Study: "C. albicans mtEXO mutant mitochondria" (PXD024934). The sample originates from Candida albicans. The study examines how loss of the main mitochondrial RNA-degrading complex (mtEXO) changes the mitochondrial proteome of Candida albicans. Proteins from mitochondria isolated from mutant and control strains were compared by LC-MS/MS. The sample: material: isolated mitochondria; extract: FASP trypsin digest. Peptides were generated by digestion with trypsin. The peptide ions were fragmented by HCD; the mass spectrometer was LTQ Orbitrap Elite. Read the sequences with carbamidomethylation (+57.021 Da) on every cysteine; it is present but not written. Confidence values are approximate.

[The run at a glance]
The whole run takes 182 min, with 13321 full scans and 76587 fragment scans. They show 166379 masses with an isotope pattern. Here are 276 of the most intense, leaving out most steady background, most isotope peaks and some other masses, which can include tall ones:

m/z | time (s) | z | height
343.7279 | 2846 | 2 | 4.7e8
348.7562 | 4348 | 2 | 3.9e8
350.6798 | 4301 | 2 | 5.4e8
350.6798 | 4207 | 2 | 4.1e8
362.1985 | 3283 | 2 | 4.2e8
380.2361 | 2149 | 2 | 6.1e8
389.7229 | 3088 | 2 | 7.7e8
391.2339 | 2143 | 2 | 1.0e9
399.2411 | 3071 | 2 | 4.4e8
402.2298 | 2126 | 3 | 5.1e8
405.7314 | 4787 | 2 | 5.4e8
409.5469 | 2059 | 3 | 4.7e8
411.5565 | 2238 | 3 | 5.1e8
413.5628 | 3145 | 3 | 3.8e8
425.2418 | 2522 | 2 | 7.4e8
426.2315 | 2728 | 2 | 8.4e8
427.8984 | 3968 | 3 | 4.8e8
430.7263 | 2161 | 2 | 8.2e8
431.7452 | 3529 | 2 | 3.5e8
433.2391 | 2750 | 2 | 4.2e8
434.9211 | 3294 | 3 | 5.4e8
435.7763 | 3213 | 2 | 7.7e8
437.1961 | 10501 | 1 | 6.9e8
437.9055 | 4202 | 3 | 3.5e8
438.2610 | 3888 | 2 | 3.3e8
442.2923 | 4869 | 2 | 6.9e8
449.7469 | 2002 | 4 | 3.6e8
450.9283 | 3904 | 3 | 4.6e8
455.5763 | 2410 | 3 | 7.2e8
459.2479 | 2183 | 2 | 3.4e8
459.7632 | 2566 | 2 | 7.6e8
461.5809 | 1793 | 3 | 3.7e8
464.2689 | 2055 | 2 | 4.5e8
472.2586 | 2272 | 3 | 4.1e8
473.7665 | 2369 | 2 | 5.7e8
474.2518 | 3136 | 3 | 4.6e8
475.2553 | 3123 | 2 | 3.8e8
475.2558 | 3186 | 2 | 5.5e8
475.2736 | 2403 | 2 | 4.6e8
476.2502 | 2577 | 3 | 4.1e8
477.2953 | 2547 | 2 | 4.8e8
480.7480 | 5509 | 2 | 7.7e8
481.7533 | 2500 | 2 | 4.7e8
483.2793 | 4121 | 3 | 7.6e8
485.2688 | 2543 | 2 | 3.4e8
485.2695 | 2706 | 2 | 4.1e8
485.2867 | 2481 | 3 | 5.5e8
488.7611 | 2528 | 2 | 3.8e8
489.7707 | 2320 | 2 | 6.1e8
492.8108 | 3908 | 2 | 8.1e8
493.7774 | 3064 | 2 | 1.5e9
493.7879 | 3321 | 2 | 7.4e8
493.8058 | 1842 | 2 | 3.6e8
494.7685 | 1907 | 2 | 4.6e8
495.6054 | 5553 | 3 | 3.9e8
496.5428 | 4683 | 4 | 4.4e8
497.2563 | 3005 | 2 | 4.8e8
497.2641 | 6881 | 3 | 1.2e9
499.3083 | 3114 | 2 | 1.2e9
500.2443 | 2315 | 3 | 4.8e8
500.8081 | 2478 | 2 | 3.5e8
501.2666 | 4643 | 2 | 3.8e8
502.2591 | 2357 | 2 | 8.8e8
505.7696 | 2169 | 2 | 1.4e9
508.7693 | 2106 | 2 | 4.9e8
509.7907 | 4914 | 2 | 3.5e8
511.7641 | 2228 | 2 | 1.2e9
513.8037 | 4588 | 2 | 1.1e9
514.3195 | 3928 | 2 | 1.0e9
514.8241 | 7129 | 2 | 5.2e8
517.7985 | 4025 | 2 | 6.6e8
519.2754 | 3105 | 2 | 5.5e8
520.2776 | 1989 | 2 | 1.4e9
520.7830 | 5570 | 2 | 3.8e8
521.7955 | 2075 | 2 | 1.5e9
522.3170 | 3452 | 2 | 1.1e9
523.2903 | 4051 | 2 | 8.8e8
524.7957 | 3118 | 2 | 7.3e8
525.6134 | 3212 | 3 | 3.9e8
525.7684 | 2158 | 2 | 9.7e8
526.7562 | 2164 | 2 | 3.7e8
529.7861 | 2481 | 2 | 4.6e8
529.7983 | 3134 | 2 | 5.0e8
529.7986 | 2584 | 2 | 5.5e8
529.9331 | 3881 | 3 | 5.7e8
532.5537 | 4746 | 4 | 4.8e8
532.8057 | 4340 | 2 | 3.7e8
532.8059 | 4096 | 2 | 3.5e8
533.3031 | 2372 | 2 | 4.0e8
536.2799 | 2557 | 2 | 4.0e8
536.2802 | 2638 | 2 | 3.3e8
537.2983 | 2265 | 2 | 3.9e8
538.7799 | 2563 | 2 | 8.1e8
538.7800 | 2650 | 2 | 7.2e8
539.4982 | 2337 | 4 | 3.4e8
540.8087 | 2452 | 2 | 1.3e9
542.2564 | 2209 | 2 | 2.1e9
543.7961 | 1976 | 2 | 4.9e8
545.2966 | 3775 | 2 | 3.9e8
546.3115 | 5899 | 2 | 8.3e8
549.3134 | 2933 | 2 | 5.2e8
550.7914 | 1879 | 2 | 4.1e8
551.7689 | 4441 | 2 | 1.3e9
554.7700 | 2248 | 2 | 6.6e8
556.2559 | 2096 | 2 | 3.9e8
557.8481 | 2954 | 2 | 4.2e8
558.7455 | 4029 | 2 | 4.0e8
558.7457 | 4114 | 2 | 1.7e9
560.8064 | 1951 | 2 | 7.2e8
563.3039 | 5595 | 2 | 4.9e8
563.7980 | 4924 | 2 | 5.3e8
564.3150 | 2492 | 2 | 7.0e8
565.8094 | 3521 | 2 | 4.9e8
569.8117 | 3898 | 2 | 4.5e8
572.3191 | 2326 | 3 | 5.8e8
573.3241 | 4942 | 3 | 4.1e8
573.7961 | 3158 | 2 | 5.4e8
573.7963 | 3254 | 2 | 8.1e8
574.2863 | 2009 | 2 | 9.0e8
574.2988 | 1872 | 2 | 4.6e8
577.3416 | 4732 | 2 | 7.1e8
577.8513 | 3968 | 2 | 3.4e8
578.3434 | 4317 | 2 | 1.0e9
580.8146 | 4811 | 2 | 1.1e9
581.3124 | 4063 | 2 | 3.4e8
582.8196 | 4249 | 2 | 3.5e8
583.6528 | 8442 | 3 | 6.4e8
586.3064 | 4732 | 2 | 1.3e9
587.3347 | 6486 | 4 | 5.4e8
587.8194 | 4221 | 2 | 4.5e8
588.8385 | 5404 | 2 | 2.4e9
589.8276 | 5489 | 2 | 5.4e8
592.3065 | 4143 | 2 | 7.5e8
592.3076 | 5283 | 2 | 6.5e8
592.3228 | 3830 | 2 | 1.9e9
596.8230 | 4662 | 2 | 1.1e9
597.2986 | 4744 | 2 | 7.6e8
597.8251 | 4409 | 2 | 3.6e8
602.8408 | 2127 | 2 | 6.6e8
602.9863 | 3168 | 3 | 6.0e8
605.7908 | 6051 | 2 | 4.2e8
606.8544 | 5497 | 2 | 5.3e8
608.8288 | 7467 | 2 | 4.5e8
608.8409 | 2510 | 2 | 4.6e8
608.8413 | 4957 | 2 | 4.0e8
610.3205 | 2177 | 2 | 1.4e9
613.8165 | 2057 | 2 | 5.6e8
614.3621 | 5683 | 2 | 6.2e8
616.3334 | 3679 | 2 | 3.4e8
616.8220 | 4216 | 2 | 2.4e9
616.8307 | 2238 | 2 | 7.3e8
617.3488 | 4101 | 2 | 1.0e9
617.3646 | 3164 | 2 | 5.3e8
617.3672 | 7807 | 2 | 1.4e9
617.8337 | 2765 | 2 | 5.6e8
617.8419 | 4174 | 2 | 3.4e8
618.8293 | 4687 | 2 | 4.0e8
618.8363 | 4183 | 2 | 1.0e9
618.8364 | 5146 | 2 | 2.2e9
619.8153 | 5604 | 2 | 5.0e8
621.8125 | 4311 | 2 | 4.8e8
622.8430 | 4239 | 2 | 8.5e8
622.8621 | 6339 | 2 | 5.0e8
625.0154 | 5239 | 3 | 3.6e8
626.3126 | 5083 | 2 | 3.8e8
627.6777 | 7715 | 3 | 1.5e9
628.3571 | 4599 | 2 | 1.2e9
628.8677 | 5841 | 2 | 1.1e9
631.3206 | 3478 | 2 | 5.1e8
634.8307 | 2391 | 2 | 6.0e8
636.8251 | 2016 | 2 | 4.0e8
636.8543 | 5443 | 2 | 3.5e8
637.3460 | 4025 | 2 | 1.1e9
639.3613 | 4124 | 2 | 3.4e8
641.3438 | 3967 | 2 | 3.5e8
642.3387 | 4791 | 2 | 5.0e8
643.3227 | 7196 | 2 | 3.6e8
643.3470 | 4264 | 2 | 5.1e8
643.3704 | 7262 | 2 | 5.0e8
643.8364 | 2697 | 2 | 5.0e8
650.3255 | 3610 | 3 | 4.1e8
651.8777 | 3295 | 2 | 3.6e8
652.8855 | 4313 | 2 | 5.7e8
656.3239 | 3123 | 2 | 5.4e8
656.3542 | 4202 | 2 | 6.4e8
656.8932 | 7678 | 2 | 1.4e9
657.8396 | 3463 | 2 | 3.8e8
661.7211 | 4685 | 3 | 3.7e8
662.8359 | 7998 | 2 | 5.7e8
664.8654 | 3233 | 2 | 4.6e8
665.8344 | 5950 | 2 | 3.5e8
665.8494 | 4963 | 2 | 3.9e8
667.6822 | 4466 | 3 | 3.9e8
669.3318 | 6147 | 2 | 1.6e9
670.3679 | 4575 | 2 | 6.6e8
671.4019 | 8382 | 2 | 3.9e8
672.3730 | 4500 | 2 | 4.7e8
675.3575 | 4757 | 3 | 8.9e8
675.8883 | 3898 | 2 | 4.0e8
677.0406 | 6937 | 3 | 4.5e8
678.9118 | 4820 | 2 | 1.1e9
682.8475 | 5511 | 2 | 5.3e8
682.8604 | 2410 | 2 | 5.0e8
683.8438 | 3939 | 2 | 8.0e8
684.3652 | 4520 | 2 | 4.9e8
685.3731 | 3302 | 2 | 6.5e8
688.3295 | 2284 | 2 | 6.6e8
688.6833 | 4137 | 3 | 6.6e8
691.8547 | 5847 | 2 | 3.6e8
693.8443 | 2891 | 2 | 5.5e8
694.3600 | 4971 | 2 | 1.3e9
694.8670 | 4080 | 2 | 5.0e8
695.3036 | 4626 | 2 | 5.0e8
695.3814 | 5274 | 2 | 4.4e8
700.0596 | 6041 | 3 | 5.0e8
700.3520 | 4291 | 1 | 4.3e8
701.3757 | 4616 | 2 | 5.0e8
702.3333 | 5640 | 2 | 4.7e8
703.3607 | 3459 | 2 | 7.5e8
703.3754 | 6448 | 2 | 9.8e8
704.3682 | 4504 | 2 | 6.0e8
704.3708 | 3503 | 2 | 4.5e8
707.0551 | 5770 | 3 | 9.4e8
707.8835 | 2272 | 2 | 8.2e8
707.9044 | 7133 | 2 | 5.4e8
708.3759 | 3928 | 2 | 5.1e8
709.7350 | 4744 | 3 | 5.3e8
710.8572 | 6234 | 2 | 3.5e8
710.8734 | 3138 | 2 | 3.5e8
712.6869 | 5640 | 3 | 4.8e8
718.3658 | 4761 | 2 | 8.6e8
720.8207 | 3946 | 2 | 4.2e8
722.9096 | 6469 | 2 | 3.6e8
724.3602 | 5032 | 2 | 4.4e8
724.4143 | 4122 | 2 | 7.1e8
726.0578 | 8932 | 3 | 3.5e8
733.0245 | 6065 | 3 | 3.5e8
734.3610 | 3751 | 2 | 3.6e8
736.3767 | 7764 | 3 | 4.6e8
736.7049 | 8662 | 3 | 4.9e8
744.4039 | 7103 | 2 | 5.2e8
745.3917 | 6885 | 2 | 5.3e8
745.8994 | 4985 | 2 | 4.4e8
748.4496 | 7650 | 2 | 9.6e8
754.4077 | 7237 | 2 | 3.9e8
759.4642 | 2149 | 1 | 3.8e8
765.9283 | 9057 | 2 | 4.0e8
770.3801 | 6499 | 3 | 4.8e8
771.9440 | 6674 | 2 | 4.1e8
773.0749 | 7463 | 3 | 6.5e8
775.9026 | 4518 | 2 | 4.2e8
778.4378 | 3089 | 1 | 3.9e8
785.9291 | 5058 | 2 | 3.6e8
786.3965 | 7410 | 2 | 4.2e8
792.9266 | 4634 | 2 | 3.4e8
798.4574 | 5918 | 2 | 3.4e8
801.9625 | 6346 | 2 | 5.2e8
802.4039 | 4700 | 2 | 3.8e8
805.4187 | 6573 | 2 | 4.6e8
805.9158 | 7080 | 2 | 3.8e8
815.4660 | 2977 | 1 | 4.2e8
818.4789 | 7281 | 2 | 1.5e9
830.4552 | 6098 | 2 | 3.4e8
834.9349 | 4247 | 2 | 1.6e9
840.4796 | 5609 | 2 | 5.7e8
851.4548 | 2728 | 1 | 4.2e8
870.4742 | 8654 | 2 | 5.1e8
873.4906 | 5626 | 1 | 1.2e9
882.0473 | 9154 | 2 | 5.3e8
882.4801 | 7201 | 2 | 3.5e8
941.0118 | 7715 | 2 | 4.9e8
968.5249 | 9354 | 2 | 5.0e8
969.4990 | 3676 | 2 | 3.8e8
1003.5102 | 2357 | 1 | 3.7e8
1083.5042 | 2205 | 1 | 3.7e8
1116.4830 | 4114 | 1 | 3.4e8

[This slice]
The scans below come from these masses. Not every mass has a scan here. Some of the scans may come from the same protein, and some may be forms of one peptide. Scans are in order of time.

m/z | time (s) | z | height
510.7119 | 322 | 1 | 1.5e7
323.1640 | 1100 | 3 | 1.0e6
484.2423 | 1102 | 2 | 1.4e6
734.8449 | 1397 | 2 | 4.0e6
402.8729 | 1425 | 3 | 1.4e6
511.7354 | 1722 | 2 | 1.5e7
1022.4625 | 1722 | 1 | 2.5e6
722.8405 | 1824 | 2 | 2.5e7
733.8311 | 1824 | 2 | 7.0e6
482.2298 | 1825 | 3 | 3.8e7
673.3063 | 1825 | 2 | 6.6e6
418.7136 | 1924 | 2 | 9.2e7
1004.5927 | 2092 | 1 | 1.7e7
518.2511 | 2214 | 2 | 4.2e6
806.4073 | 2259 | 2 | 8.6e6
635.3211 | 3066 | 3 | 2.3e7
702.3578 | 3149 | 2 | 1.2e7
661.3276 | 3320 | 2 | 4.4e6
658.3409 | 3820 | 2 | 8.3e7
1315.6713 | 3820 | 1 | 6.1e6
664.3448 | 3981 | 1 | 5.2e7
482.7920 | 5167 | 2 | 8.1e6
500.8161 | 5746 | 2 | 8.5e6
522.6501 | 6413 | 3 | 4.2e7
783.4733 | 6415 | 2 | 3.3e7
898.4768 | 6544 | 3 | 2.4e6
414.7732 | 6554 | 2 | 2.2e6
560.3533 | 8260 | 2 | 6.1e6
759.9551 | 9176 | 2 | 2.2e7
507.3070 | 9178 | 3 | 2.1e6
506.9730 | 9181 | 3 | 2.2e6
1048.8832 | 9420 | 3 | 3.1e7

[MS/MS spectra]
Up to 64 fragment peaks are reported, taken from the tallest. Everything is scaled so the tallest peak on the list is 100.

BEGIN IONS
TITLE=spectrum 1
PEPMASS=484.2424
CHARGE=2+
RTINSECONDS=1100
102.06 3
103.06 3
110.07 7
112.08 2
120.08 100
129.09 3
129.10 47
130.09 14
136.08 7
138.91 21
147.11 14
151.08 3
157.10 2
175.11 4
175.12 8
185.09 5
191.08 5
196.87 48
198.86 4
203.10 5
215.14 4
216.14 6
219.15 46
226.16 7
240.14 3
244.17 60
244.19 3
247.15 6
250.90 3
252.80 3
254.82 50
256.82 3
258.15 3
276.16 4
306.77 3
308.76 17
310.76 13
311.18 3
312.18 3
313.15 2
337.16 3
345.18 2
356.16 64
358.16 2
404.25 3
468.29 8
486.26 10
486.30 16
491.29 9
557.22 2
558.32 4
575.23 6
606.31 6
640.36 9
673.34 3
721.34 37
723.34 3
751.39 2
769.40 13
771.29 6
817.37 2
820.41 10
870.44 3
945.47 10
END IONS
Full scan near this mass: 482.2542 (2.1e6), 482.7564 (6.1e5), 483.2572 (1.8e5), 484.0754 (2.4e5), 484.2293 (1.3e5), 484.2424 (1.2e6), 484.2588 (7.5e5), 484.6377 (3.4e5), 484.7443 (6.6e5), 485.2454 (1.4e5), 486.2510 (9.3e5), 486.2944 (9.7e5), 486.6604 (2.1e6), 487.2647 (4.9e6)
Interpreted peaks:
* 102.06 = imm E
* 120.08 = imm F
* 129.10 = y(1)-H2O
* 130.09 = y(1)-NH3
* 147.11 = y(1)
* 219.15 = a(2)
* 247.15 = b(2)
* 258.15 = y(2)-H2O
* 276.16 = y(2)
* 345.18 = int SKE
* 404.25 = y(3)
* 491.29 = y(4)
* 606.31 = y(5)
* 721.34 = y(6)
* 820.41 = y(7)
Possible sequences:
1. FVDDSKEK - 99%
Source protein: Membrane insertase (CAALFM_C701600WA, Q5AGX4)

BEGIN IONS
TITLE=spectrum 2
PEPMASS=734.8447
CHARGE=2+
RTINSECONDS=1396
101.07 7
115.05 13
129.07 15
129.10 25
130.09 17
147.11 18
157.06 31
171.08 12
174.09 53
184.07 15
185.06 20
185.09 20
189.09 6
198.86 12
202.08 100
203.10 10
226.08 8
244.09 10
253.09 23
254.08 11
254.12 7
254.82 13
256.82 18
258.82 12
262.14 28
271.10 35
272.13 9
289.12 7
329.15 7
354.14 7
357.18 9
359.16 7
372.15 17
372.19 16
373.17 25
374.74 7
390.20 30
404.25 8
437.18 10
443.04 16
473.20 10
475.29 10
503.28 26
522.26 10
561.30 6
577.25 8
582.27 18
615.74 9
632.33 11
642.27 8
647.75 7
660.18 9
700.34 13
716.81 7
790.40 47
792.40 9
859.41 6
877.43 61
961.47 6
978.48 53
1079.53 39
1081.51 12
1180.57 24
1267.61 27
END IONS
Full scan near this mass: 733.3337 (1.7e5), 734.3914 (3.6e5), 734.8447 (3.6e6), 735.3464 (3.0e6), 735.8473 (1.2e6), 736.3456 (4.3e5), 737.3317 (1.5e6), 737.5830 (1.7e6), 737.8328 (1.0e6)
Interpreted peaks:
* 101.07 = imm Q
* 129.10 = y(1)-H2O
* 130.09 = y(1)-NH3
* 147.11 = y(1)
* 171.08 = int ST-H2O
* 174.09 = a(2)
* 184.07 = b(2)-H2O
* 185.06 = b(2)-NH3
* 185.09 = int TT-H2O
* 189.09 = int ST
* 202.08 = b(2)
* 203.10 = int TT
* 244.09 = int QD
* 262.14 = y(2)
* 271.10 = b(3)-H2O
* 289.12 = b(3)
* 357.18 = int IQD
* 372.15 = b(4)-H2O
* 372.19 = y(3)-H2O
* 373.17 = y(3)-NH3
* 390.20 = y(3)
* 473.20 = b(5)-H2O
* 503.28 = y(4)
* 632.33 = y(5)
* 790.40 = y(7)
* 859.41 = y(8)-H2O
* 877.43 = y(8)
* 978.48 = y(9)
* 1079.53 = y(10)
* 1180.57 = y(11)
* 1267.61 = y(12)
Possible sequences:
1. NSSTTTSGTEIQDK - 99%
Source protein: Membrane insertase (CAALFM_C701600WA, Q5AGX4)

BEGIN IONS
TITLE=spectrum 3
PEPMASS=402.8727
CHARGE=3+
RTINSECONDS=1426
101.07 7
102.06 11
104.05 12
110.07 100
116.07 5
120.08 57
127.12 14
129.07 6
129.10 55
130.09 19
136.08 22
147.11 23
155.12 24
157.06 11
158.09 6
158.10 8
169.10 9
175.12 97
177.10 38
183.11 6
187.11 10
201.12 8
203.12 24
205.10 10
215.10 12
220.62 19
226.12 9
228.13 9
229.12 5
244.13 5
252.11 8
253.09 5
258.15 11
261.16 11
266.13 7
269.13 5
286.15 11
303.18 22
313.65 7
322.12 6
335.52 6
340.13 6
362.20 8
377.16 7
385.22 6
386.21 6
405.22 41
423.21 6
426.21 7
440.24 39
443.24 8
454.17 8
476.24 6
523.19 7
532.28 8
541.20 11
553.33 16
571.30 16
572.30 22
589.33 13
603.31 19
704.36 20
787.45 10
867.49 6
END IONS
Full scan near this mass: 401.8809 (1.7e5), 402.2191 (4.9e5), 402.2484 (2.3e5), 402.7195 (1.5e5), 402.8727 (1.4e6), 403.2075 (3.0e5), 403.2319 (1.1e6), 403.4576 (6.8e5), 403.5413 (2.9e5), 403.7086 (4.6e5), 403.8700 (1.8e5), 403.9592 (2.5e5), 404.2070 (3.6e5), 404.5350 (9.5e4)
Interpreted peaks:
* 101.07 = imm Q
* 110.07 = imm H
* 158.09 = y(1)-NH3
* 175.12 = y(1)
* 220.62 = y(3) 2+
* 286.15 = y(2)-NH3
* 303.18 = y(2)
* 322.12 = b(3)-H2O
* 335.52 = y(8) 3+
* 340.13 = b(3)
* 423.21 = y(3)-NH3
* 440.24 = y(3)
* 454.17 = b(4)
* 523.19 = b(5)-H2O
* 541.20 = b(5)
* 553.33 = y(4)
* 867.49 = y(7)
Possible sequences:
1. SDHNSLLHQR - 99%
Source protein: Coupling of ubiquitin conjugation to ER degradation protein 1 (CUE1, Q59NY7)

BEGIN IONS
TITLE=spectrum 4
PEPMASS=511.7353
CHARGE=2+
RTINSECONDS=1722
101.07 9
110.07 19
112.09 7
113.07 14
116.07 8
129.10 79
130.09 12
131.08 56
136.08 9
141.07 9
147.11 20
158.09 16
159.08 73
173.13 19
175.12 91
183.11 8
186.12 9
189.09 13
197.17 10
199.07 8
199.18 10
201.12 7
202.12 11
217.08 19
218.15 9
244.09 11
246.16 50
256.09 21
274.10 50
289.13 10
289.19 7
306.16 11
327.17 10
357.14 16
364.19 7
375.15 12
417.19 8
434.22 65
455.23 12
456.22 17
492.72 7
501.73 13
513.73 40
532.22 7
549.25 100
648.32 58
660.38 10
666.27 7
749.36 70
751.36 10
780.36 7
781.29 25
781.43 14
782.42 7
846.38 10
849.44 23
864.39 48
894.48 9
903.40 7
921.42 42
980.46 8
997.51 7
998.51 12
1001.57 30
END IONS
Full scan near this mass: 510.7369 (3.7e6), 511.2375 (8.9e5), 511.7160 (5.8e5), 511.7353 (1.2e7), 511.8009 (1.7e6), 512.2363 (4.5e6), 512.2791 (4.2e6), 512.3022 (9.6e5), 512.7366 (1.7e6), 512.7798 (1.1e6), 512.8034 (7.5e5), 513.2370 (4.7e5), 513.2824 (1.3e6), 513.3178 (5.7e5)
Interpreted peaks:
* 101.07 = imm Q
* 112.09 = imm R-NH3
* 131.08 = a(2)
* 141.07 = b(2)-H2O
* 158.09 = y(1)-NH3
* 159.08 = b(2)
* 173.13 = int TV-CO
* 175.12 = y(1)
* 183.11 = int TV-H2O
* 189.09 = int DT-CO
* 199.07 = int DT-H2O
* 201.12 = int TV
* 217.08 = int DT
* 244.09 = int DQ
* 256.09 = b(3)-H2O
* 274.10 = b(3)
* 289.13 = y(2)-NH3
* 306.16 = y(2)
* 357.14 = b(4)-H2O
* 375.15 = b(4)
* 417.19 = y(3)-NH3
* 434.22 = y(3)
* 456.22 = b(5)-H2O
* 532.22 = y(4)-NH3
* 549.25 = y(4)
* 648.32 = y(5)
* 749.36 = y(6)
* 846.38 = y(7)-H2O
* 864.39 = y(7)
* 903.40 = y(8)-H2O
* 921.42 = y(8)
Possible sequences:
1. TGDTVDQMR - 99%
Source protein: Membrane insertase (CAALFM_C701600WA, Q5AGX4)

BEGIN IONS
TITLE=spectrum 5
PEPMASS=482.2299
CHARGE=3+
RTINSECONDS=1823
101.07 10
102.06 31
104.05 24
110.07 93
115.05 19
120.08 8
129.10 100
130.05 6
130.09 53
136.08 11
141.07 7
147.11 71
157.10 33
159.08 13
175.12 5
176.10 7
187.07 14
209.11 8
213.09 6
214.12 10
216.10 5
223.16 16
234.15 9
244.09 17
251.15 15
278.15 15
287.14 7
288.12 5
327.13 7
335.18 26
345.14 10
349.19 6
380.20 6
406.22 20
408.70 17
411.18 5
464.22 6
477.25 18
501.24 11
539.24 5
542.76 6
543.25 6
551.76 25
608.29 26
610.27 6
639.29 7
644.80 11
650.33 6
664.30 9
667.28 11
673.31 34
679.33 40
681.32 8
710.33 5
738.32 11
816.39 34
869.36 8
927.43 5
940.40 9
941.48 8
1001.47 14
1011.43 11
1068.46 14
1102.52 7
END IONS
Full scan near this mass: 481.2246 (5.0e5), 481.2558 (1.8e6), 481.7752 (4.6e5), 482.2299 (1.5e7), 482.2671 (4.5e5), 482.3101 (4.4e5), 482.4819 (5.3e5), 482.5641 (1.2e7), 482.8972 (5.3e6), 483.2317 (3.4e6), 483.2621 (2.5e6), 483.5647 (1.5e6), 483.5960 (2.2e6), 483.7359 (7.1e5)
Interpreted peaks:
* 101.07 = imm Q
* 102.06 = imm E
* 104.05 = imm M
* 110.07 = imm H
* 115.05 = int GG
* 129.10 = a(2)
* 130.09 = y(1)-NH3
* 141.07 = int TG-H2O
* 147.11 = y(1)
* 157.10 = b(2)
* 159.08 = int TG
* 187.07 = int GE
* 209.11 = int HA
* 214.12 = b(3)
* 244.09 = int GGE
* 278.15 = y(2)
* 287.14 = int TGQ
* 288.12 = int GET
* 335.18 = y(3)
* 345.14 = int GGET
* 406.22 = y(4)
* 408.70 = y(8) 2+
* 411.18 = int HAMA
* 464.22 = y(9)-NH3 2+
* 477.25 = y(5)
* 501.24 = b(6)
* 542.76 = y(11)-H2O 2+
* 543.25 = y(11)-NH3 2+
* 551.76 = y(11) 2+
* 608.29 = y(6)
* 644.80 = y(13) 2+
* 664.30 = y(14)-H2O 2+
* 673.31 = y(14) 2+
* 679.33 = y(7)
* 816.39 = y(8)
* 927.43 = y(9)-NH3
* 1001.47 = y(10)
* 1102.52 = y(11)
Possible sequences:
1. VGGETGQHAMAAGMK - 99%
Source protein: Membrane insertase (CAALFM_C701600WA, Q5AGX4)

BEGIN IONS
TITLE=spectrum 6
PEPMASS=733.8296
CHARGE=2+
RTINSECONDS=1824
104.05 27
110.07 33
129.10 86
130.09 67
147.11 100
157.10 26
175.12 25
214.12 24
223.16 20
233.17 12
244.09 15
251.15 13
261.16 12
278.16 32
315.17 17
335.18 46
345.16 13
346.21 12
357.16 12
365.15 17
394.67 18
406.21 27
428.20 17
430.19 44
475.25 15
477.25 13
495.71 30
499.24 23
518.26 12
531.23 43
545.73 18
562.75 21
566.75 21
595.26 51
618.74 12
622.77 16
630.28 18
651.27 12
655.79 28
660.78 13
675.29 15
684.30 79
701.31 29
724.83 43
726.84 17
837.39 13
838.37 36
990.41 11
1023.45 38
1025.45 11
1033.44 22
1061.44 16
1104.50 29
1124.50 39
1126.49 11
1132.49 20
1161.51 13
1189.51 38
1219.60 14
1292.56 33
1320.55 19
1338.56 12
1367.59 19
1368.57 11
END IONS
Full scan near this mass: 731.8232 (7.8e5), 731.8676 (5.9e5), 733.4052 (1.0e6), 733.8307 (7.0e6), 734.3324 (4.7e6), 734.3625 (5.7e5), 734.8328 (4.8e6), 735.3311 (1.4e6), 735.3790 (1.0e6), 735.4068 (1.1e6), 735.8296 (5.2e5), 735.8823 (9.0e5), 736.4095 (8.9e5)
Interpreted peaks: none
Possible sequences: not identified

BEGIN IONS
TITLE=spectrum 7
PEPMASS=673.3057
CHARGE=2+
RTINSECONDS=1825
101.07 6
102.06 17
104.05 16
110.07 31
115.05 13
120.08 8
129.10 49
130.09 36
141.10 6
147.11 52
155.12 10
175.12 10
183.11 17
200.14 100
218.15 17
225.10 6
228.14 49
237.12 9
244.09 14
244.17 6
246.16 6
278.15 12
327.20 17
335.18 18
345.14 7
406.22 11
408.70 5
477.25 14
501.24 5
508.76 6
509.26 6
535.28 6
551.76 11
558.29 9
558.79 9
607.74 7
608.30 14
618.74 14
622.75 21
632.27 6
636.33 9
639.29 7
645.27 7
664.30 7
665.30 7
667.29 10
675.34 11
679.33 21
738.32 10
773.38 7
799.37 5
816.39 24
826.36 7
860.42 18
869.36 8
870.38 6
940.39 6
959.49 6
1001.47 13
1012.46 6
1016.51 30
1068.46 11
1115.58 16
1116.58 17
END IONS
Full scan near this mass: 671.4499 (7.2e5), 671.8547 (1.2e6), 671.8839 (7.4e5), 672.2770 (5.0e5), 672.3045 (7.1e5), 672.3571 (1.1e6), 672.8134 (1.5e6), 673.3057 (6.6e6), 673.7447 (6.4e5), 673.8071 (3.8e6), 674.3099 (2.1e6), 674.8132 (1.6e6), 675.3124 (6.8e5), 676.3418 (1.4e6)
Against scan 5, the neutral mass is about 99.07 Da lighter. The two peak together, so the shorter may have broken off the longer in the ion source. Recurring here: scan 5's y(4), y(5), y(6), y(7), y(8), y(8) 2+, y(10) and y(11) 2+. Moved by the same mass: scan 5's b(3) to 115.05 (b(2) here).
Interpreted peaks:
* 101.07 = imm Q
* 102.06 = imm E
* 104.05 = imm M
* 110.07 = imm H
* 115.05 = b(2)
* 129.10 = y(1)-H2O
* 130.09 = y(1)-NH3
* 147.11 = y(1)
* 244.09 = b(3)
* 278.15 = y(2)
* 335.18 = y(3)
* 345.14 = b(4)
* 406.22 = y(4)
* 408.70 = y(8) 2+
* 477.25 = y(5)
* 501.24 = y(10) 2+
* 551.76 = y(11) 2+
* 608.30 = y(6)
* 639.29 = a(7)
* 664.30 = prec-H2O 2+
* 667.29 = b(7)
* 679.33 = y(7)
* 738.32 = b(8)
* 799.37 = y(8)-NH3
* 816.39 = y(8)
* 869.36 = b(9)
* 940.39 = b(10)
* 1001.47 = y(10)
* 1068.46 = b(12)
Possible sequences:
1. GGETGQHAMAAGMK - 99%
Source protein: Membrane insertase (CAALFM_C701600WA, Q5AGX4)

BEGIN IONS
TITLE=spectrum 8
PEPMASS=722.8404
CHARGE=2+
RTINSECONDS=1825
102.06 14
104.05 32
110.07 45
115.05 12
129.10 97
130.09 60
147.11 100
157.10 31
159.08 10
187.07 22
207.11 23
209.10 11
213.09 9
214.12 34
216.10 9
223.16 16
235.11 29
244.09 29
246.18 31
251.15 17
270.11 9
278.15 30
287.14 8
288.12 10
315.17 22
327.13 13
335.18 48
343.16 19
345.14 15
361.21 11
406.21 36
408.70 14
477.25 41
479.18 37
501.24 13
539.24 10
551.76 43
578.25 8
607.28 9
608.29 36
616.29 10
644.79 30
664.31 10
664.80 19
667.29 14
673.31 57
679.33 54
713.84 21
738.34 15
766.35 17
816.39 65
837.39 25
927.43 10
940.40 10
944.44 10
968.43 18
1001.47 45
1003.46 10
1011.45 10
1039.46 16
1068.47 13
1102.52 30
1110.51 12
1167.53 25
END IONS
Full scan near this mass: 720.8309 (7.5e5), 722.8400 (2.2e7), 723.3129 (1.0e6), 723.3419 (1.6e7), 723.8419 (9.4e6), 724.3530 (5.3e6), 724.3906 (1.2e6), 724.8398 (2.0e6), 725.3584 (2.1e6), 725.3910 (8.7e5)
The same neutral mass as scan 5, in a different charge state and at about the same time. The peaks in common include that scan's y(7), y(8), y(8) 2+, y(10), y(11), y(11) 2+, y(13) 2+ and y(14) 2+.
Interpreted peaks:
* 102.06 = imm E
* 104.05 = imm M
* 110.07 = imm H
* 115.05 = int GG
* 129.10 = a(2)
* 130.09 = y(1)-NH3
* 147.11 = y(1)
* 157.10 = b(2)
* 159.08 = int TG
* 187.07 = int GE
* 209.10 = int HA
* 214.12 = b(3)
* 244.09 = int GGE
* 270.11 = int GET-H2O
* 278.15 = y(2)
* 287.14 = int TGQ
* 288.12 = int GET
* 315.17 = a(4)
* 335.18 = y(3)
* 343.16 = b(4)
* 345.14 = int GGET
* 406.21 = y(4)
* 408.70 = y(8) 2+
* 477.25 = y(5)
* 501.24 = b(6)
* 551.76 = y(11) 2+
* 607.28 = y(12)-H2O 2+
* 608.29 = y(6)
* 616.29 = y(12) 2+
* 644.79 = y(13) 2+
* 664.31 = y(14)-H2O 2+
* 664.80 = y(14)-NH3 2+
* 673.31 = y(14) 2+
* 679.33 = y(7)
* 713.84 = prec-H2O 2+
* 766.35 = b(8)
* 816.39 = y(8)
* 837.39 = b(9)
* 944.44 = y(9)
* 968.43 = b(10)
* 1001.47 = y(10)
* 1039.46 = b(11)
* 1102.52 = y(11)
* 1110.51 = b(12)
* 1167.53 = b(13)
Possible sequences:
1. VGGETGQHAMAAGMK - 99%
Source protein: Membrane insertase (CAALFM_C701600WA, Q5AGX4)

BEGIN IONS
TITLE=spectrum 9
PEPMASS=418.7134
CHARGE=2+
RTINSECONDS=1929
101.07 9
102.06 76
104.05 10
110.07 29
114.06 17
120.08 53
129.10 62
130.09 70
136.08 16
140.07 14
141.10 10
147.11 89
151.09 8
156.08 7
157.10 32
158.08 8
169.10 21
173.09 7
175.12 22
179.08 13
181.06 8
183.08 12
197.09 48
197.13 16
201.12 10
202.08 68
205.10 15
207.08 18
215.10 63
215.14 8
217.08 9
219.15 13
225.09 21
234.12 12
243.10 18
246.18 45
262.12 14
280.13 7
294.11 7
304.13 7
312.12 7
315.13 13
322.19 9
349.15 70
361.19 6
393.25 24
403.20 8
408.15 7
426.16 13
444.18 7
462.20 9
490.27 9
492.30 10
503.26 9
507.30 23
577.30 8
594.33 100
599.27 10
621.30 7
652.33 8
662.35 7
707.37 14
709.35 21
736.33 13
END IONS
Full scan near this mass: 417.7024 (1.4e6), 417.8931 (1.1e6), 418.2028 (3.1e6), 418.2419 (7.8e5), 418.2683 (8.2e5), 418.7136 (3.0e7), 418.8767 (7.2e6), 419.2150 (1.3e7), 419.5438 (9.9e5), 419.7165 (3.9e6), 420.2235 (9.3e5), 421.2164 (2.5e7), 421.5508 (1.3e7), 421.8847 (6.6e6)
Interpreted peaks: none
Possible sequences: no confident match

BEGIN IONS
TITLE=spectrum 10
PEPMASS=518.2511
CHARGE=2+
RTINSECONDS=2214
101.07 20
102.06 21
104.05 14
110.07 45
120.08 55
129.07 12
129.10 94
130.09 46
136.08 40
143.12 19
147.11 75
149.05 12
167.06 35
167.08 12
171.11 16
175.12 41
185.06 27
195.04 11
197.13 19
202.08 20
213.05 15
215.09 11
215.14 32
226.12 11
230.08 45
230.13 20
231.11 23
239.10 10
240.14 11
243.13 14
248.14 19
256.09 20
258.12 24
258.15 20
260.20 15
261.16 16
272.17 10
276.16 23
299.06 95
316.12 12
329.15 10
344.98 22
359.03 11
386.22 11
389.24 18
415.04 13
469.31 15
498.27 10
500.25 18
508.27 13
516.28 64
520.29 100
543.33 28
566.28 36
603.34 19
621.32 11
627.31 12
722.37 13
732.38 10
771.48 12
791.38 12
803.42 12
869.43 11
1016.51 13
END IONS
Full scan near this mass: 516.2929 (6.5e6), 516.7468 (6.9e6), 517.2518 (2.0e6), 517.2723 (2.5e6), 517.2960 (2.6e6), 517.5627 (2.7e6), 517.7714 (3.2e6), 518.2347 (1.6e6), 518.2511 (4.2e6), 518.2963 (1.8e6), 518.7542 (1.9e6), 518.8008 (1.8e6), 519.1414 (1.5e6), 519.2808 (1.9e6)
Interpreted peaks:
* 136.08 = imm Y
* 175.12 = y(1)
* 621.32 = y(4)
* 722.37 = y(5)
Possible sequences:
1. TDPTPWYR - 50%
2. something unlisted - 50%
Source protein: ferric-chelate reductase (NADPH) (FRP2, A0A1D8PQI6), if the peptide is right
Looks chimeric with: DNAEDVIEK, charge 2, m/z 516.75; its peaks: y(1) 147.11, b(2) 230.08, y(2) 276.16, y(3) 389.24, y(5) 603.34, y(6) 732.38, y(7) 803.42

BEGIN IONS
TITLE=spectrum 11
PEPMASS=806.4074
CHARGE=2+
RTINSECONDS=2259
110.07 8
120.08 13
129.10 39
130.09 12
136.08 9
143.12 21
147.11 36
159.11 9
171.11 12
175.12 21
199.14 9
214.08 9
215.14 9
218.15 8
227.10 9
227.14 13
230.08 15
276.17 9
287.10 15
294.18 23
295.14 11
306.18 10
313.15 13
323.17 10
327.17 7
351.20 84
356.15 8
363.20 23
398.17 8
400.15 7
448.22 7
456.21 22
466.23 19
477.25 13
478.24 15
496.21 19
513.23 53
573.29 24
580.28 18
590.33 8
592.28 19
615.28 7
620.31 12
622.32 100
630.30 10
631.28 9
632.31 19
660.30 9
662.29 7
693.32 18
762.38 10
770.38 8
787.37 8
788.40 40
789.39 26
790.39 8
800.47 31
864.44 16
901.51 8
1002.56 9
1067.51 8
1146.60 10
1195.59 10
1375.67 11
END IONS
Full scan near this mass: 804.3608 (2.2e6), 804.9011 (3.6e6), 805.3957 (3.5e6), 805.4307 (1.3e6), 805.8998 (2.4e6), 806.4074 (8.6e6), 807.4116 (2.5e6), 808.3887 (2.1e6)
Interpreted peaks:
* 175.12 = y(1)
* 214.08 = b(3)-H2O
* 477.25 = y(4)
* 573.29 = y(5)-NH3
* 590.33 = y(5)
* 800.47 = y(7)
* 901.51 = y(8)
* 1002.56 = y(9)
* 1146.60 = y(11)
Possible sequences:
1. SSGSGSGSTTPIISQSR at M+3 - 90%
Source protein: Smi1p (SMI1, A0A1D8PE53)

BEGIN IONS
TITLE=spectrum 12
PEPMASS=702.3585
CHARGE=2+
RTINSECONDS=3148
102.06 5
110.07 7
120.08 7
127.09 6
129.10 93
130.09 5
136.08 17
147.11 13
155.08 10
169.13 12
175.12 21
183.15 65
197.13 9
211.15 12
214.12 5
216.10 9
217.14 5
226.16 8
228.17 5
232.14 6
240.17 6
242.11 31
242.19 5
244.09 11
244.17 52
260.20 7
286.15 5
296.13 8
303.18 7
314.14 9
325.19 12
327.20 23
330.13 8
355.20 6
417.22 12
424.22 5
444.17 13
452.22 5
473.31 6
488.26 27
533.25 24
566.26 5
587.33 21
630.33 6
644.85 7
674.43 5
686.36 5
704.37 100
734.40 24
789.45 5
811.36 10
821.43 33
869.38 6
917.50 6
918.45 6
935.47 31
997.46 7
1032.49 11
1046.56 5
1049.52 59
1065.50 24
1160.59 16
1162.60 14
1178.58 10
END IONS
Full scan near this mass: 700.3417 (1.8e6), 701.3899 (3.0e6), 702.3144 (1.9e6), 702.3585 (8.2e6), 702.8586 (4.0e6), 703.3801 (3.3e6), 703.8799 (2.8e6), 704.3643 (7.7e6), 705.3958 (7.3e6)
Interpreted peaks:
* 120.08 = imm F
* 175.12 = y(1)
* 214.12 = a(3)
* 242.11 = b(3)
* 286.15 = y(2)-NH3
* 303.18 = y(2)
* 325.19 = int PIN
* 327.20 = a(4)
* 355.20 = b(4)
* 417.22 = y(3)
* 452.22 = b(5)-NH3
* 488.26 = y(4)
* 566.26 = b(6)-NH3
* 587.33 = y(5)
* 630.33 = y(11) 2+
* 734.40 = y(6)
* 821.43 = y(7)
* 918.45 = y(8)-NH3
* 935.47 = y(8)
* 1032.49 = y(9)-NH3
* 1049.52 = y(9)
* 1162.60 = y(10)
Possible sequences:
1. SGPINNSFVANQR - 99%
Source protein: Smi1p (SMI1, A0A1D8PE53)

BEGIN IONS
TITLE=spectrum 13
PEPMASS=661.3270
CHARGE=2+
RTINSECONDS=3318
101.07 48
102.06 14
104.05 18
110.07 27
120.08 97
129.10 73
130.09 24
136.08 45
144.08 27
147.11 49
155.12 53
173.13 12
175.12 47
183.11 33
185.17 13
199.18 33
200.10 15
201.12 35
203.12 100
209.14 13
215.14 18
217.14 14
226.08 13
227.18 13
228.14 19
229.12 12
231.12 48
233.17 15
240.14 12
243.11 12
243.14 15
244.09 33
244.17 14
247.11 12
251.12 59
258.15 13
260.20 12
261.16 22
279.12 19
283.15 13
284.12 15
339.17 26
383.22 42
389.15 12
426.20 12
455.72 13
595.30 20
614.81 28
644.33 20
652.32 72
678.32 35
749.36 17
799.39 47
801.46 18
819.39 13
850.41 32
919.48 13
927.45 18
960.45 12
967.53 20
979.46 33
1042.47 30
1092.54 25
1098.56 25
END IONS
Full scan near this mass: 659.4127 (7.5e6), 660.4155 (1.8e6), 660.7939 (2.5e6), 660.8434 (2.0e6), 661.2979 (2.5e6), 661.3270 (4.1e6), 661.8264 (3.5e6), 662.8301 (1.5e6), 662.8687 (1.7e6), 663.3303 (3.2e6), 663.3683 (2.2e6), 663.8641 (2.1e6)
Interpreted peaks:
* 101.07 = a(1)
* 102.06 = imm E
* 120.08 = imm F
* 129.10 = y(1)-H2O
* 130.09 = y(1)-NH3
* 147.11 = y(1)
* 226.08 = b(2)-NH3
* 243.11 = b(2)
* 258.15 = y(2)-H2O
* 339.17 = b(3)-NH3
* 652.32 = prec-H2O 2+
* 819.39 = y(8)
Possible sequences:
1. QNLFDAQGATEK - 90%
Source protein: Transcription elongation factor (CAALFM_C101860WA, Q59T94)

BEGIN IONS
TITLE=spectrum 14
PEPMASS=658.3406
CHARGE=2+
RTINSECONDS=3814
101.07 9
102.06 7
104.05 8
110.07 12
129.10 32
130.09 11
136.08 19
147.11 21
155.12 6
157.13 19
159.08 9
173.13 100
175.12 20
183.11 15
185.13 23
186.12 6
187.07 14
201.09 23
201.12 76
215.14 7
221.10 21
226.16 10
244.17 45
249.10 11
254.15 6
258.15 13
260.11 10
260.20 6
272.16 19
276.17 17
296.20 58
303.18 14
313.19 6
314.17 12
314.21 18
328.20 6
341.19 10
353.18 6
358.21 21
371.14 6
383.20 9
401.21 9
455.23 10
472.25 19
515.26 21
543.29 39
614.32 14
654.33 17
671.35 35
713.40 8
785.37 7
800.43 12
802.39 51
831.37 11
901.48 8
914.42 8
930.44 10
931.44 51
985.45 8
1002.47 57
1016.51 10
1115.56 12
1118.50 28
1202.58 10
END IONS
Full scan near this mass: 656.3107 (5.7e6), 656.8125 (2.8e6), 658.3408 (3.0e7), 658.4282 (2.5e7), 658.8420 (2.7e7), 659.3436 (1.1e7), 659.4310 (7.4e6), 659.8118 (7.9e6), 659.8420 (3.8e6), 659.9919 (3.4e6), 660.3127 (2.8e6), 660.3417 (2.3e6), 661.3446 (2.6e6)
Interpreted peaks:
* 101.07 = imm Q
* 102.06 = imm E
* 104.05 = imm M
* 129.10 = y(1)-H2O
* 130.09 = y(1)-NH3
* 147.11 = y(1)
* 157.13 = int LA-CO
* 173.13 = a(2)
* 183.11 = b(2)-H2O
* 185.13 = int LA
* 201.09 = int AE
* 201.12 = b(2)
* 226.16 = y(2)-H2O
* 244.17 = y(2)
* 254.15 = int SLA-H2O
* 260.11 = int MQ
* 272.16 = int SLA
* 296.20 = b(3)-H2O
* 314.17 = int LAE
* 314.21 = b(3)
* 341.19 = y(3)-NH3
* 358.21 = y(3)
* 401.21 = int SLAE
* 455.23 = y(4)-NH3
* 472.25 = y(4)
* 543.29 = y(5)
* 654.33 = y(6)-NH3
* 671.35 = y(6)
* 785.37 = y(7)-NH3
* 802.39 = y(7)
* 931.44 = y(8)
* 985.45 = y(9)-NH3
* 1002.47 = y(9)
* 1115.56 = y(10)
* 1202.58 = y(11)
Possible sequences:
1. LSLAEMQANNPK - 99%
Source protein: Membrane insertase (CAALFM_C701600WA, Q5AGX4)

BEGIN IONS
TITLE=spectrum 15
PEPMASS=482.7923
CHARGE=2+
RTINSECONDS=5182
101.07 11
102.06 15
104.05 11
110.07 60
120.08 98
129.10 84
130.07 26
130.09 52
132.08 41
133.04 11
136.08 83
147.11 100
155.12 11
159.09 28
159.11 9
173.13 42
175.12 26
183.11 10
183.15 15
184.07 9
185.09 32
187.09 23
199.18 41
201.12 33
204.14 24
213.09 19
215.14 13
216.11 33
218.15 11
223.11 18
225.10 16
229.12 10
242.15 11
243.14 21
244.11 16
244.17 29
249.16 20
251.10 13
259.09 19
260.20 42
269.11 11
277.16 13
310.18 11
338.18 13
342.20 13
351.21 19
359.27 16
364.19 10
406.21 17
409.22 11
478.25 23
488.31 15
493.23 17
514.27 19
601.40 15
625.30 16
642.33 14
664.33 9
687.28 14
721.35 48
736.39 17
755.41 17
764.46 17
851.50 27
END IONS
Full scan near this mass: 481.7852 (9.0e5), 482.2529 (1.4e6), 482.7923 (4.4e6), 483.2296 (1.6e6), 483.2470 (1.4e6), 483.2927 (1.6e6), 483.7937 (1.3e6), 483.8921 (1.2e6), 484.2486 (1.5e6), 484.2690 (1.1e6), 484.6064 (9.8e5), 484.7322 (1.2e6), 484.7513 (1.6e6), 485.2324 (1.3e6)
Interpreted peaks:
* 102.06 = imm E
* 129.10 = y(1)-H2O
* 130.09 = y(1)-NH3
* 136.08 = imm Y
* 147.11 = y(1)
* 173.13 = a(2)
* 183.11 = b(2)-H2O
* 201.12 = b(2)
* 260.20 = y(2)
* 342.20 = int IEV
* 359.27 = y(3)
* 364.19 = b(3)
* 488.31 = y(4)
* 493.23 = int SYIE
* 601.40 = y(5)
* 764.46 = y(6)
* 851.50 = y(7)
Possible sequences:
1. LSYIEVLK - 99%
Source protein: Smi1p (SMI1, A0A1D8PE53)

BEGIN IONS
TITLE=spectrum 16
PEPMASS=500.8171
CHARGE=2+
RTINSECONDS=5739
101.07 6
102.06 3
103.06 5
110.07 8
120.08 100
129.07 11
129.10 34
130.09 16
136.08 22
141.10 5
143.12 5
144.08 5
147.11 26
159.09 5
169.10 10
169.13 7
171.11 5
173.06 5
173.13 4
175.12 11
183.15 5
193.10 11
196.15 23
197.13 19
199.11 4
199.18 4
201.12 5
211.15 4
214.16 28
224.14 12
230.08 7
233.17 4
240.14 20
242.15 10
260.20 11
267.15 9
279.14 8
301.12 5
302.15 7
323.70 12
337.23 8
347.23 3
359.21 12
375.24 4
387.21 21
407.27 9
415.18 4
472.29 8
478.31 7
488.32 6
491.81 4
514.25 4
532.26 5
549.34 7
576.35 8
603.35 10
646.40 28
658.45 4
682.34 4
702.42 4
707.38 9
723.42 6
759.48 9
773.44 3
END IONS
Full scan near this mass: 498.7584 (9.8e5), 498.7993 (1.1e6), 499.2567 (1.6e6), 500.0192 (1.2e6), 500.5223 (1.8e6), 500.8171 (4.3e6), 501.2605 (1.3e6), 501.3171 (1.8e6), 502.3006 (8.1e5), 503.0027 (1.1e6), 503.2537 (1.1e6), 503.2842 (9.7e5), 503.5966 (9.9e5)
Interpreted peaks:
* 101.07 = a(1)
* 120.08 = imm F
* 129.10 = y(1)-H2O
* 130.09 = y(1)-NH3
* 141.10 = int PA-CO
* 147.11 = y(1)
* 169.10 = int PA
* 183.15 = int LP-CO
* 211.15 = int LP
* 214.16 = a(2)
* 224.14 = b(2)-H2O
* 240.14 = int PAA
* 242.15 = b(2)
* 260.20 = y(2)
* 323.70 = y(6) 2+
* 337.23 = b(3)-H2O
* 387.21 = int PAAF
* 407.27 = y(3)
* 478.31 = y(4)
* 491.81 = prec-H2O 2+
* 549.34 = y(5)
* 576.35 = b(6)-H2O
* 646.40 = y(6)
* 723.42 = b(7)-H2O
* 759.48 = y(7)
Possible sequences:
1. QILPAAFIK - 99%
Source protein: Transcription elongation factor (CAALFM_C101860WA, Q59T94)

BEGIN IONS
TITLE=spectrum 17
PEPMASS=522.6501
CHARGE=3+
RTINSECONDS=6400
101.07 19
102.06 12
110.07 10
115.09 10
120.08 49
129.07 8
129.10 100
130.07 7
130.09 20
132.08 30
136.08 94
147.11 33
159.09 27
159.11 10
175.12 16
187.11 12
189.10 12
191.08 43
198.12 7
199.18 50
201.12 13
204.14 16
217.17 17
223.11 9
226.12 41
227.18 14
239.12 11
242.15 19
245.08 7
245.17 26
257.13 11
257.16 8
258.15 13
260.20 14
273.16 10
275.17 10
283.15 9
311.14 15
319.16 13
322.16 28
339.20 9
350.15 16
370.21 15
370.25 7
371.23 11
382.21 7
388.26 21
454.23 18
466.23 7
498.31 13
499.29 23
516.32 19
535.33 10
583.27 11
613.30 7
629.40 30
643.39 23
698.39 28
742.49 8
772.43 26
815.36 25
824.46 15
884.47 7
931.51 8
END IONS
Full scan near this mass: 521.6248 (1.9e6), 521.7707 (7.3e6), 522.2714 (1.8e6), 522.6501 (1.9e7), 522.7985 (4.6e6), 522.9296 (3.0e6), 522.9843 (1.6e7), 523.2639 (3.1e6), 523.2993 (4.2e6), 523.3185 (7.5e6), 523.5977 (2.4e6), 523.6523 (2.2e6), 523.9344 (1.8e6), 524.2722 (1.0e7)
Interpreted peaks:
* 101.07 = imm Q
* 102.06 = imm E
* 129.10 = y(1)-H2O
* 130.09 = y(1)-NH3
* 147.11 = y(1)
* 260.20 = y(2)
* 339.20 = b(6)-H2O 2+
* 370.25 = y(3)-H2O
* 371.23 = y(3)-NH3
* 388.26 = y(3)
* 498.31 = y(4)-H2O
* 499.29 = y(4)-NH3
* 516.32 = y(4)
* 629.40 = y(5)
* 742.49 = y(6)
* 824.46 = b(7)
Possible sequences:
1. IKPQIDELLQQIK - 99%
Source protein: Membrane insertase (CAALFM_C701600WA, Q5AGX4)

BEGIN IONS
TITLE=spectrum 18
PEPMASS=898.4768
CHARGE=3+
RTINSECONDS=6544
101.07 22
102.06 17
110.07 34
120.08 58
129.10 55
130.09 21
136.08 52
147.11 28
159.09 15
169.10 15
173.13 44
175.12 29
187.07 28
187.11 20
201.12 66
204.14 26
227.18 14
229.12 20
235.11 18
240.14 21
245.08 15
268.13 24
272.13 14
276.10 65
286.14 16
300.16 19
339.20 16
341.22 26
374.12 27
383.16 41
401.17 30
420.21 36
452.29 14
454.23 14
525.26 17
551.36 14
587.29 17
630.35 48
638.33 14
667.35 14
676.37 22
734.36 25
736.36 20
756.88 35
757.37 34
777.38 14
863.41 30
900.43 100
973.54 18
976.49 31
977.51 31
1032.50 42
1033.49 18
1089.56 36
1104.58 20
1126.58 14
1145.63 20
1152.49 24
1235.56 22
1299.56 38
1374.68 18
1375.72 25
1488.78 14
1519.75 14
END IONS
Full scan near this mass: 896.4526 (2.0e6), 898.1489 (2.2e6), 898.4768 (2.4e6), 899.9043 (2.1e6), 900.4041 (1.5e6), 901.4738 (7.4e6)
Interpreted peaks: none
Possible sequences: no reliable match

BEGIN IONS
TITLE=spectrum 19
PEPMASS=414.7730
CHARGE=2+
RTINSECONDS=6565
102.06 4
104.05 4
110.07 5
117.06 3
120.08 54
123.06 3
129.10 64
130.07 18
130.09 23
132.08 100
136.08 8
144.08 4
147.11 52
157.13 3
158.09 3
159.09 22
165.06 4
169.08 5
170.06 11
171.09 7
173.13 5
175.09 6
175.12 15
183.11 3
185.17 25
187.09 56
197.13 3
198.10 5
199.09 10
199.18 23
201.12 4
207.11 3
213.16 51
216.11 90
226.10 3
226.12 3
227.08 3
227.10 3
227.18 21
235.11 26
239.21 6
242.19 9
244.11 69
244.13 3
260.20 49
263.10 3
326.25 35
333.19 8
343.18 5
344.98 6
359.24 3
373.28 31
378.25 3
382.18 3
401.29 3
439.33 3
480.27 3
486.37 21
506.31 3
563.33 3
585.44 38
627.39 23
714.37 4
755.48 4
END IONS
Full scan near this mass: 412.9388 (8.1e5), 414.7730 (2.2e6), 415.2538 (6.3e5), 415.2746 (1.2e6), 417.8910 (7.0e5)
Interpreted peaks:
* 129.10 = y(1)-H2O
* 130.09 = y(1)-NH3
* 147.11 = y(1)
* 159.09 = imm W
* 216.11 = a(2)
* 226.10 = b(2)-H2O
* 242.19 = y(2)-H2O
* 244.11 = b(2)
* 260.20 = y(2)
* 326.25 = int VIL
* 343.18 = b(3)
* 373.28 = y(3)
* 439.33 = int VILL
* 486.37 = y(4)
* 585.44 = y(5)
Possible sequences:
1. GWVILLK - 99%
Source protein: Smi1p (SMI1, A0A1D8PE53)

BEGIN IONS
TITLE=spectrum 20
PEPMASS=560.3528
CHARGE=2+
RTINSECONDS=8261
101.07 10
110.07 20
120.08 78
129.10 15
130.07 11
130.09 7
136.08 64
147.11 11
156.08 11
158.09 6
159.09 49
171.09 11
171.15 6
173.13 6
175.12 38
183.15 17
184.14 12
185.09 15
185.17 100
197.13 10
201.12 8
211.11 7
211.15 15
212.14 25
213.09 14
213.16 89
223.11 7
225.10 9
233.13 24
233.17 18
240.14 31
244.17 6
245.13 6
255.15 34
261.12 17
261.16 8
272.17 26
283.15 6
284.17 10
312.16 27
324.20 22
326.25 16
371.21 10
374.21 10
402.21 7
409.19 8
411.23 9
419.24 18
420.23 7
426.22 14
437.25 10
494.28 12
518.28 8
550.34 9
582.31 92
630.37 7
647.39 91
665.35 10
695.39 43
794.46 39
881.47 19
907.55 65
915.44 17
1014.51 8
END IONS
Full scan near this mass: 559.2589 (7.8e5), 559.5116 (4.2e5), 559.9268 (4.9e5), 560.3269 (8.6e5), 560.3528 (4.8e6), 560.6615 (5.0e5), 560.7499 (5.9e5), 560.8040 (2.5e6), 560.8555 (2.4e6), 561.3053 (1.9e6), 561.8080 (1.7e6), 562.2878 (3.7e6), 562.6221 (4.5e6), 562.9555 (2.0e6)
Interpreted peaks:
* 120.08 = imm F
* 136.08 = imm Y
* 158.09 = y(1)-NH3
* 175.12 = y(1)
* 183.15 = int PL-CO
* 185.17 = a(2)
* 211.15 = int PL
* 213.16 = b(2)
* 245.13 = int FP
* 324.20 = y(5) 2+
* 326.25 = b(3)
* 374.21 = int PLY
* 419.24 = y(3)-H2O
* 420.23 = y(3)-NH3
* 437.25 = y(3)
* 550.34 = y(4)
* 630.37 = y(5)-NH3
* 647.39 = y(5)
* 794.46 = y(6)
* 907.55 = y(7)
Possible sequences:
1. LVLFPLYVR - 99%
Source protein: Membrane insertase (CAALFM_C701600WA, Q5AGX4)

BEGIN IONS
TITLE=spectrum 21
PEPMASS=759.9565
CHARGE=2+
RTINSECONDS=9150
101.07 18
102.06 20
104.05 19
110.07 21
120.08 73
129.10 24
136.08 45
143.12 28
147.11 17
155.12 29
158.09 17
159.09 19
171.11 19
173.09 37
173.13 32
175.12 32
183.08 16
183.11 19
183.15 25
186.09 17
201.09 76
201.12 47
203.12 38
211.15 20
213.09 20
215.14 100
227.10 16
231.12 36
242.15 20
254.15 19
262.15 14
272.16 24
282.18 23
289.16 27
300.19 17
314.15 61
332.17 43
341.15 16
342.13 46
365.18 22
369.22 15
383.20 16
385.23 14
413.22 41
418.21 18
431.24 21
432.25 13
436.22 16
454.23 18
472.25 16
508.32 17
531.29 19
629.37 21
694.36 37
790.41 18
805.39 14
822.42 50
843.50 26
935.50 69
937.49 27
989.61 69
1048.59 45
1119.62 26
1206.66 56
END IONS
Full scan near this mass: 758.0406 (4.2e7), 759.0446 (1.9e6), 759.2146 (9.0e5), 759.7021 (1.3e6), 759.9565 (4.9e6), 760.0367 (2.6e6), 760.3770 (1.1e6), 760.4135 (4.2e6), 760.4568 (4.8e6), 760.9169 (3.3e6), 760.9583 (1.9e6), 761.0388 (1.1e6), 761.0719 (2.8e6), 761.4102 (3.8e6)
Interpreted peaks:
* 104.05 = imm M
* 120.08 = imm F
* 129.10 = y(1)-H2O
* 147.11 = y(1)
* 203.12 = a(2)
* 231.12 = b(2)
* 254.15 = int IAS-H2O
* 272.16 = int IAS
* 282.18 = int PIA
* 300.19 = int TVV
* 314.15 = b(3)-H2O
* 332.17 = b(3)
* 369.22 = int PIAS
* 413.22 = b(4)-H2O
* 431.24 = b(4)
* 508.32 = y(4)
* 989.61 = y(9)
Possible sequences:
1. VMTVVPIASIFITK - 90%
Source protein: Membrane insertase (CAALFM_C701600WA, Q5AGX4)

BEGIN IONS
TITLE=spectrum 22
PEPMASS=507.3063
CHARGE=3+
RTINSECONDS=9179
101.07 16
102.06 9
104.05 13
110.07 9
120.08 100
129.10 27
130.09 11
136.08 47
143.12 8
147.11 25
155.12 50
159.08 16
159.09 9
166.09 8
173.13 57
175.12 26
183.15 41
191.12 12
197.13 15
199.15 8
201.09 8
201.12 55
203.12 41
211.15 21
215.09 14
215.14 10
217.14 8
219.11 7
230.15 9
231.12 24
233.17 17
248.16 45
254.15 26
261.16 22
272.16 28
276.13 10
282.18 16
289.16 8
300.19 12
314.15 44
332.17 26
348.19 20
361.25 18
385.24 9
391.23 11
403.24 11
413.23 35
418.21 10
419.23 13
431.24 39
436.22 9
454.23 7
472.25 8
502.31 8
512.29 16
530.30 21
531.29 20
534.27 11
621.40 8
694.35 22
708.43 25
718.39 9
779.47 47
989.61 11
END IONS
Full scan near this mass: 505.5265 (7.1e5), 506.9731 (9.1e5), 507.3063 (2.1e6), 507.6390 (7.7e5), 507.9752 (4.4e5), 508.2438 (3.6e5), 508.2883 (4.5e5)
Interpreted peaks:
* 104.05 = imm M
* 120.08 = imm F
* 129.10 = y(1)-H2O
* 130.09 = y(1)-NH3
* 147.11 = y(1)
* 159.08 = int AS
* 173.13 = int TV-CO
* 183.15 = int PI-CO
* 197.13 = int VP
* 199.15 = int VV
* 201.12 = int TV
* 203.12 = a(2)
* 211.15 = int PI
* 215.14 = int IT
* 230.15 = y(2)-H2O
* 231.12 = b(2)
* 233.17 = int IF-CO
* 248.16 = y(2)
* 254.15 = int IAS-H2O
* 261.16 = int IF
* 272.16 = int IAS
* 282.18 = int PIA
* 300.19 = int TVV
* 314.15 = b(3)-H2O
* 332.17 = b(3)
* 348.19 = int SIF
* 361.25 = y(3)
* 403.24 = a(4)
* 413.23 = b(4)-H2O
* 419.23 = int ASIF
* 431.24 = b(4)
* 502.31 = a(5)
* 512.29 = b(5)-H2O
* 530.30 = b(5)
* 621.40 = y(5)
* 708.43 = y(6)
* 779.47 = y(7)
* 989.61 = y(9)
Possible sequences:
1. VMTVVPIASIFITK at M+1 - 99%
Source protein: Membrane insertase (CAALFM_C701600WA, Q5AGX4)

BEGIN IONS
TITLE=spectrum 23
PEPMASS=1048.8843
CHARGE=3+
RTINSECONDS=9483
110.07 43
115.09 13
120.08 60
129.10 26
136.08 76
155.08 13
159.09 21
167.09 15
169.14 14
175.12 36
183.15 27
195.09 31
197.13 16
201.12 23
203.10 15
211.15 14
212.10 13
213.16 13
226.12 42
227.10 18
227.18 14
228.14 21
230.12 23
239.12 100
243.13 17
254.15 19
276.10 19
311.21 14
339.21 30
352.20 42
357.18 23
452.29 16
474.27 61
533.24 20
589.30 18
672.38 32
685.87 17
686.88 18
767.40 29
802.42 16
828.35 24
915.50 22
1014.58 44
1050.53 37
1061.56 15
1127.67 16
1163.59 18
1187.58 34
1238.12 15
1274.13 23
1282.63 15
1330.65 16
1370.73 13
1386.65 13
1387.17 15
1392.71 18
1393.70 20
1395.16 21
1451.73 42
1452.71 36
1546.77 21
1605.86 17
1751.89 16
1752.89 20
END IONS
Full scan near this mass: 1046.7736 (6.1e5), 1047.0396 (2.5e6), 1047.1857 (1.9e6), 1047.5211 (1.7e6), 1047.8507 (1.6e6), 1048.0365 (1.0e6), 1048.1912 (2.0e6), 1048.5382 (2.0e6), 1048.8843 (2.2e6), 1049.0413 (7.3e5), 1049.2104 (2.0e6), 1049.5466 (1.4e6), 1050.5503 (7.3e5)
Interpreted peaks: none
Possible sequences: no reliable match

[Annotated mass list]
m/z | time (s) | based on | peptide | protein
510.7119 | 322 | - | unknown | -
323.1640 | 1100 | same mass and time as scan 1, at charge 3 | FVDDSKEK | Membrane insertase (Q5AGX4)
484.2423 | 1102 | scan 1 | FVDDSKEK | Membrane insertase (Q5AGX4)
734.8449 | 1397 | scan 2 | NSSTTTSGTEIQDK | Membrane insertase (Q5AGX4)
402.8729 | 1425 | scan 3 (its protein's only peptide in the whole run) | SDHNSLLHQR | CUE1 (rests on one peptide)
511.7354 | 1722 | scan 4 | TGDTVDQMR | Membrane insertase (Q5AGX4)
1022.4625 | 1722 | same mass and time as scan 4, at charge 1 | TGDTVDQMR | Membrane insertase (Q5AGX4)
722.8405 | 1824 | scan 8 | VGGETGQHAMAAGMK | Membrane insertase (Q5AGX4)
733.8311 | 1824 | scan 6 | unknown | -
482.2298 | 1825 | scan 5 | VGGETGQHAMAAGMK | Membrane insertase (Q5AGX4)
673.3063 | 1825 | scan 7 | GGETGQHAMAAGMK | Membrane insertase (Q5AGX4)
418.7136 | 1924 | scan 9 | unknown | -
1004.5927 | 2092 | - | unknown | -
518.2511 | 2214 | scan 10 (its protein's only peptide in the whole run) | TDPTPWYR (uncertain) | FRP2, if the peptide is right (rests on one peptide)
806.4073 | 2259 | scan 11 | SSGSGSGSTTPIISQSR at M+3 | SMI1
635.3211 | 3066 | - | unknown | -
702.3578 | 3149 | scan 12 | SGPINNSFVANQR | SMI1
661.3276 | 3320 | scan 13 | QNLFDAQGATEK | Transcription elongation factor (Q59T94)
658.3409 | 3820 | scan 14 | LSLAEMQANNPK | Membrane insertase (Q5AGX4)
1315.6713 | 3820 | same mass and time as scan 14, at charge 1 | LSLAEMQANNPK | Membrane insertase (Q5AGX4)
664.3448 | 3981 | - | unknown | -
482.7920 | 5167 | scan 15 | LSYIEVLK | SMI1
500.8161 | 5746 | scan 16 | QILPAAFIK | Transcription elongation factor (Q59T94)
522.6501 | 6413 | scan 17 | IKPQIDELLQQIK | Membrane insertase (Q5AGX4)
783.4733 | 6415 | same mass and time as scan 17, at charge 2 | IKPQIDELLQQIK | Membrane insertase (Q5AGX4)
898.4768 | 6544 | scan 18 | unknown | -
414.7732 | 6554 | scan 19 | GWVILLK | SMI1
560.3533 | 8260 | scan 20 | LVLFPLYVR | Membrane insertase (Q5AGX4)
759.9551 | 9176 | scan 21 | VMTVVPIASIFITK | Membrane insertase (Q5AGX4)
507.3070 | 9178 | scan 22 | VMTVVPIASIFITK at M+1 | Membrane insertase (Q5AGX4)
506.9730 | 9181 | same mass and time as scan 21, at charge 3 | VMTVVPIASIFITK | Membrane insertase (Q5AGX4)
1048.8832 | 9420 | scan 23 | unknown | -

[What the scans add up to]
- Scans 1, 2, 4, 5, 7, 8, 14, 17, 20, 21 and 22: 9 peptides of Membrane insertase (CAALFM_C701600WA, Q5AGX4). These scans cover residues 42-55, 125-133, 144-165, 246-260, 262-275, 314-325 and 337-344 of its 374 residues.
- Scans 11, 12, 15 and 19: 4 peptides of Smi1p (SMI1, A0A1D8PE53). These scans cover residues 218-230, 245-251, 359-366 and 398-414 of its 620 residues.
- Scans 13 and 16: 2 peptides of Transcription elongation factor (CAALFM_C101860WA, Q59T94). These scans cover residues 218-226 and 247-258 of its 305 residues.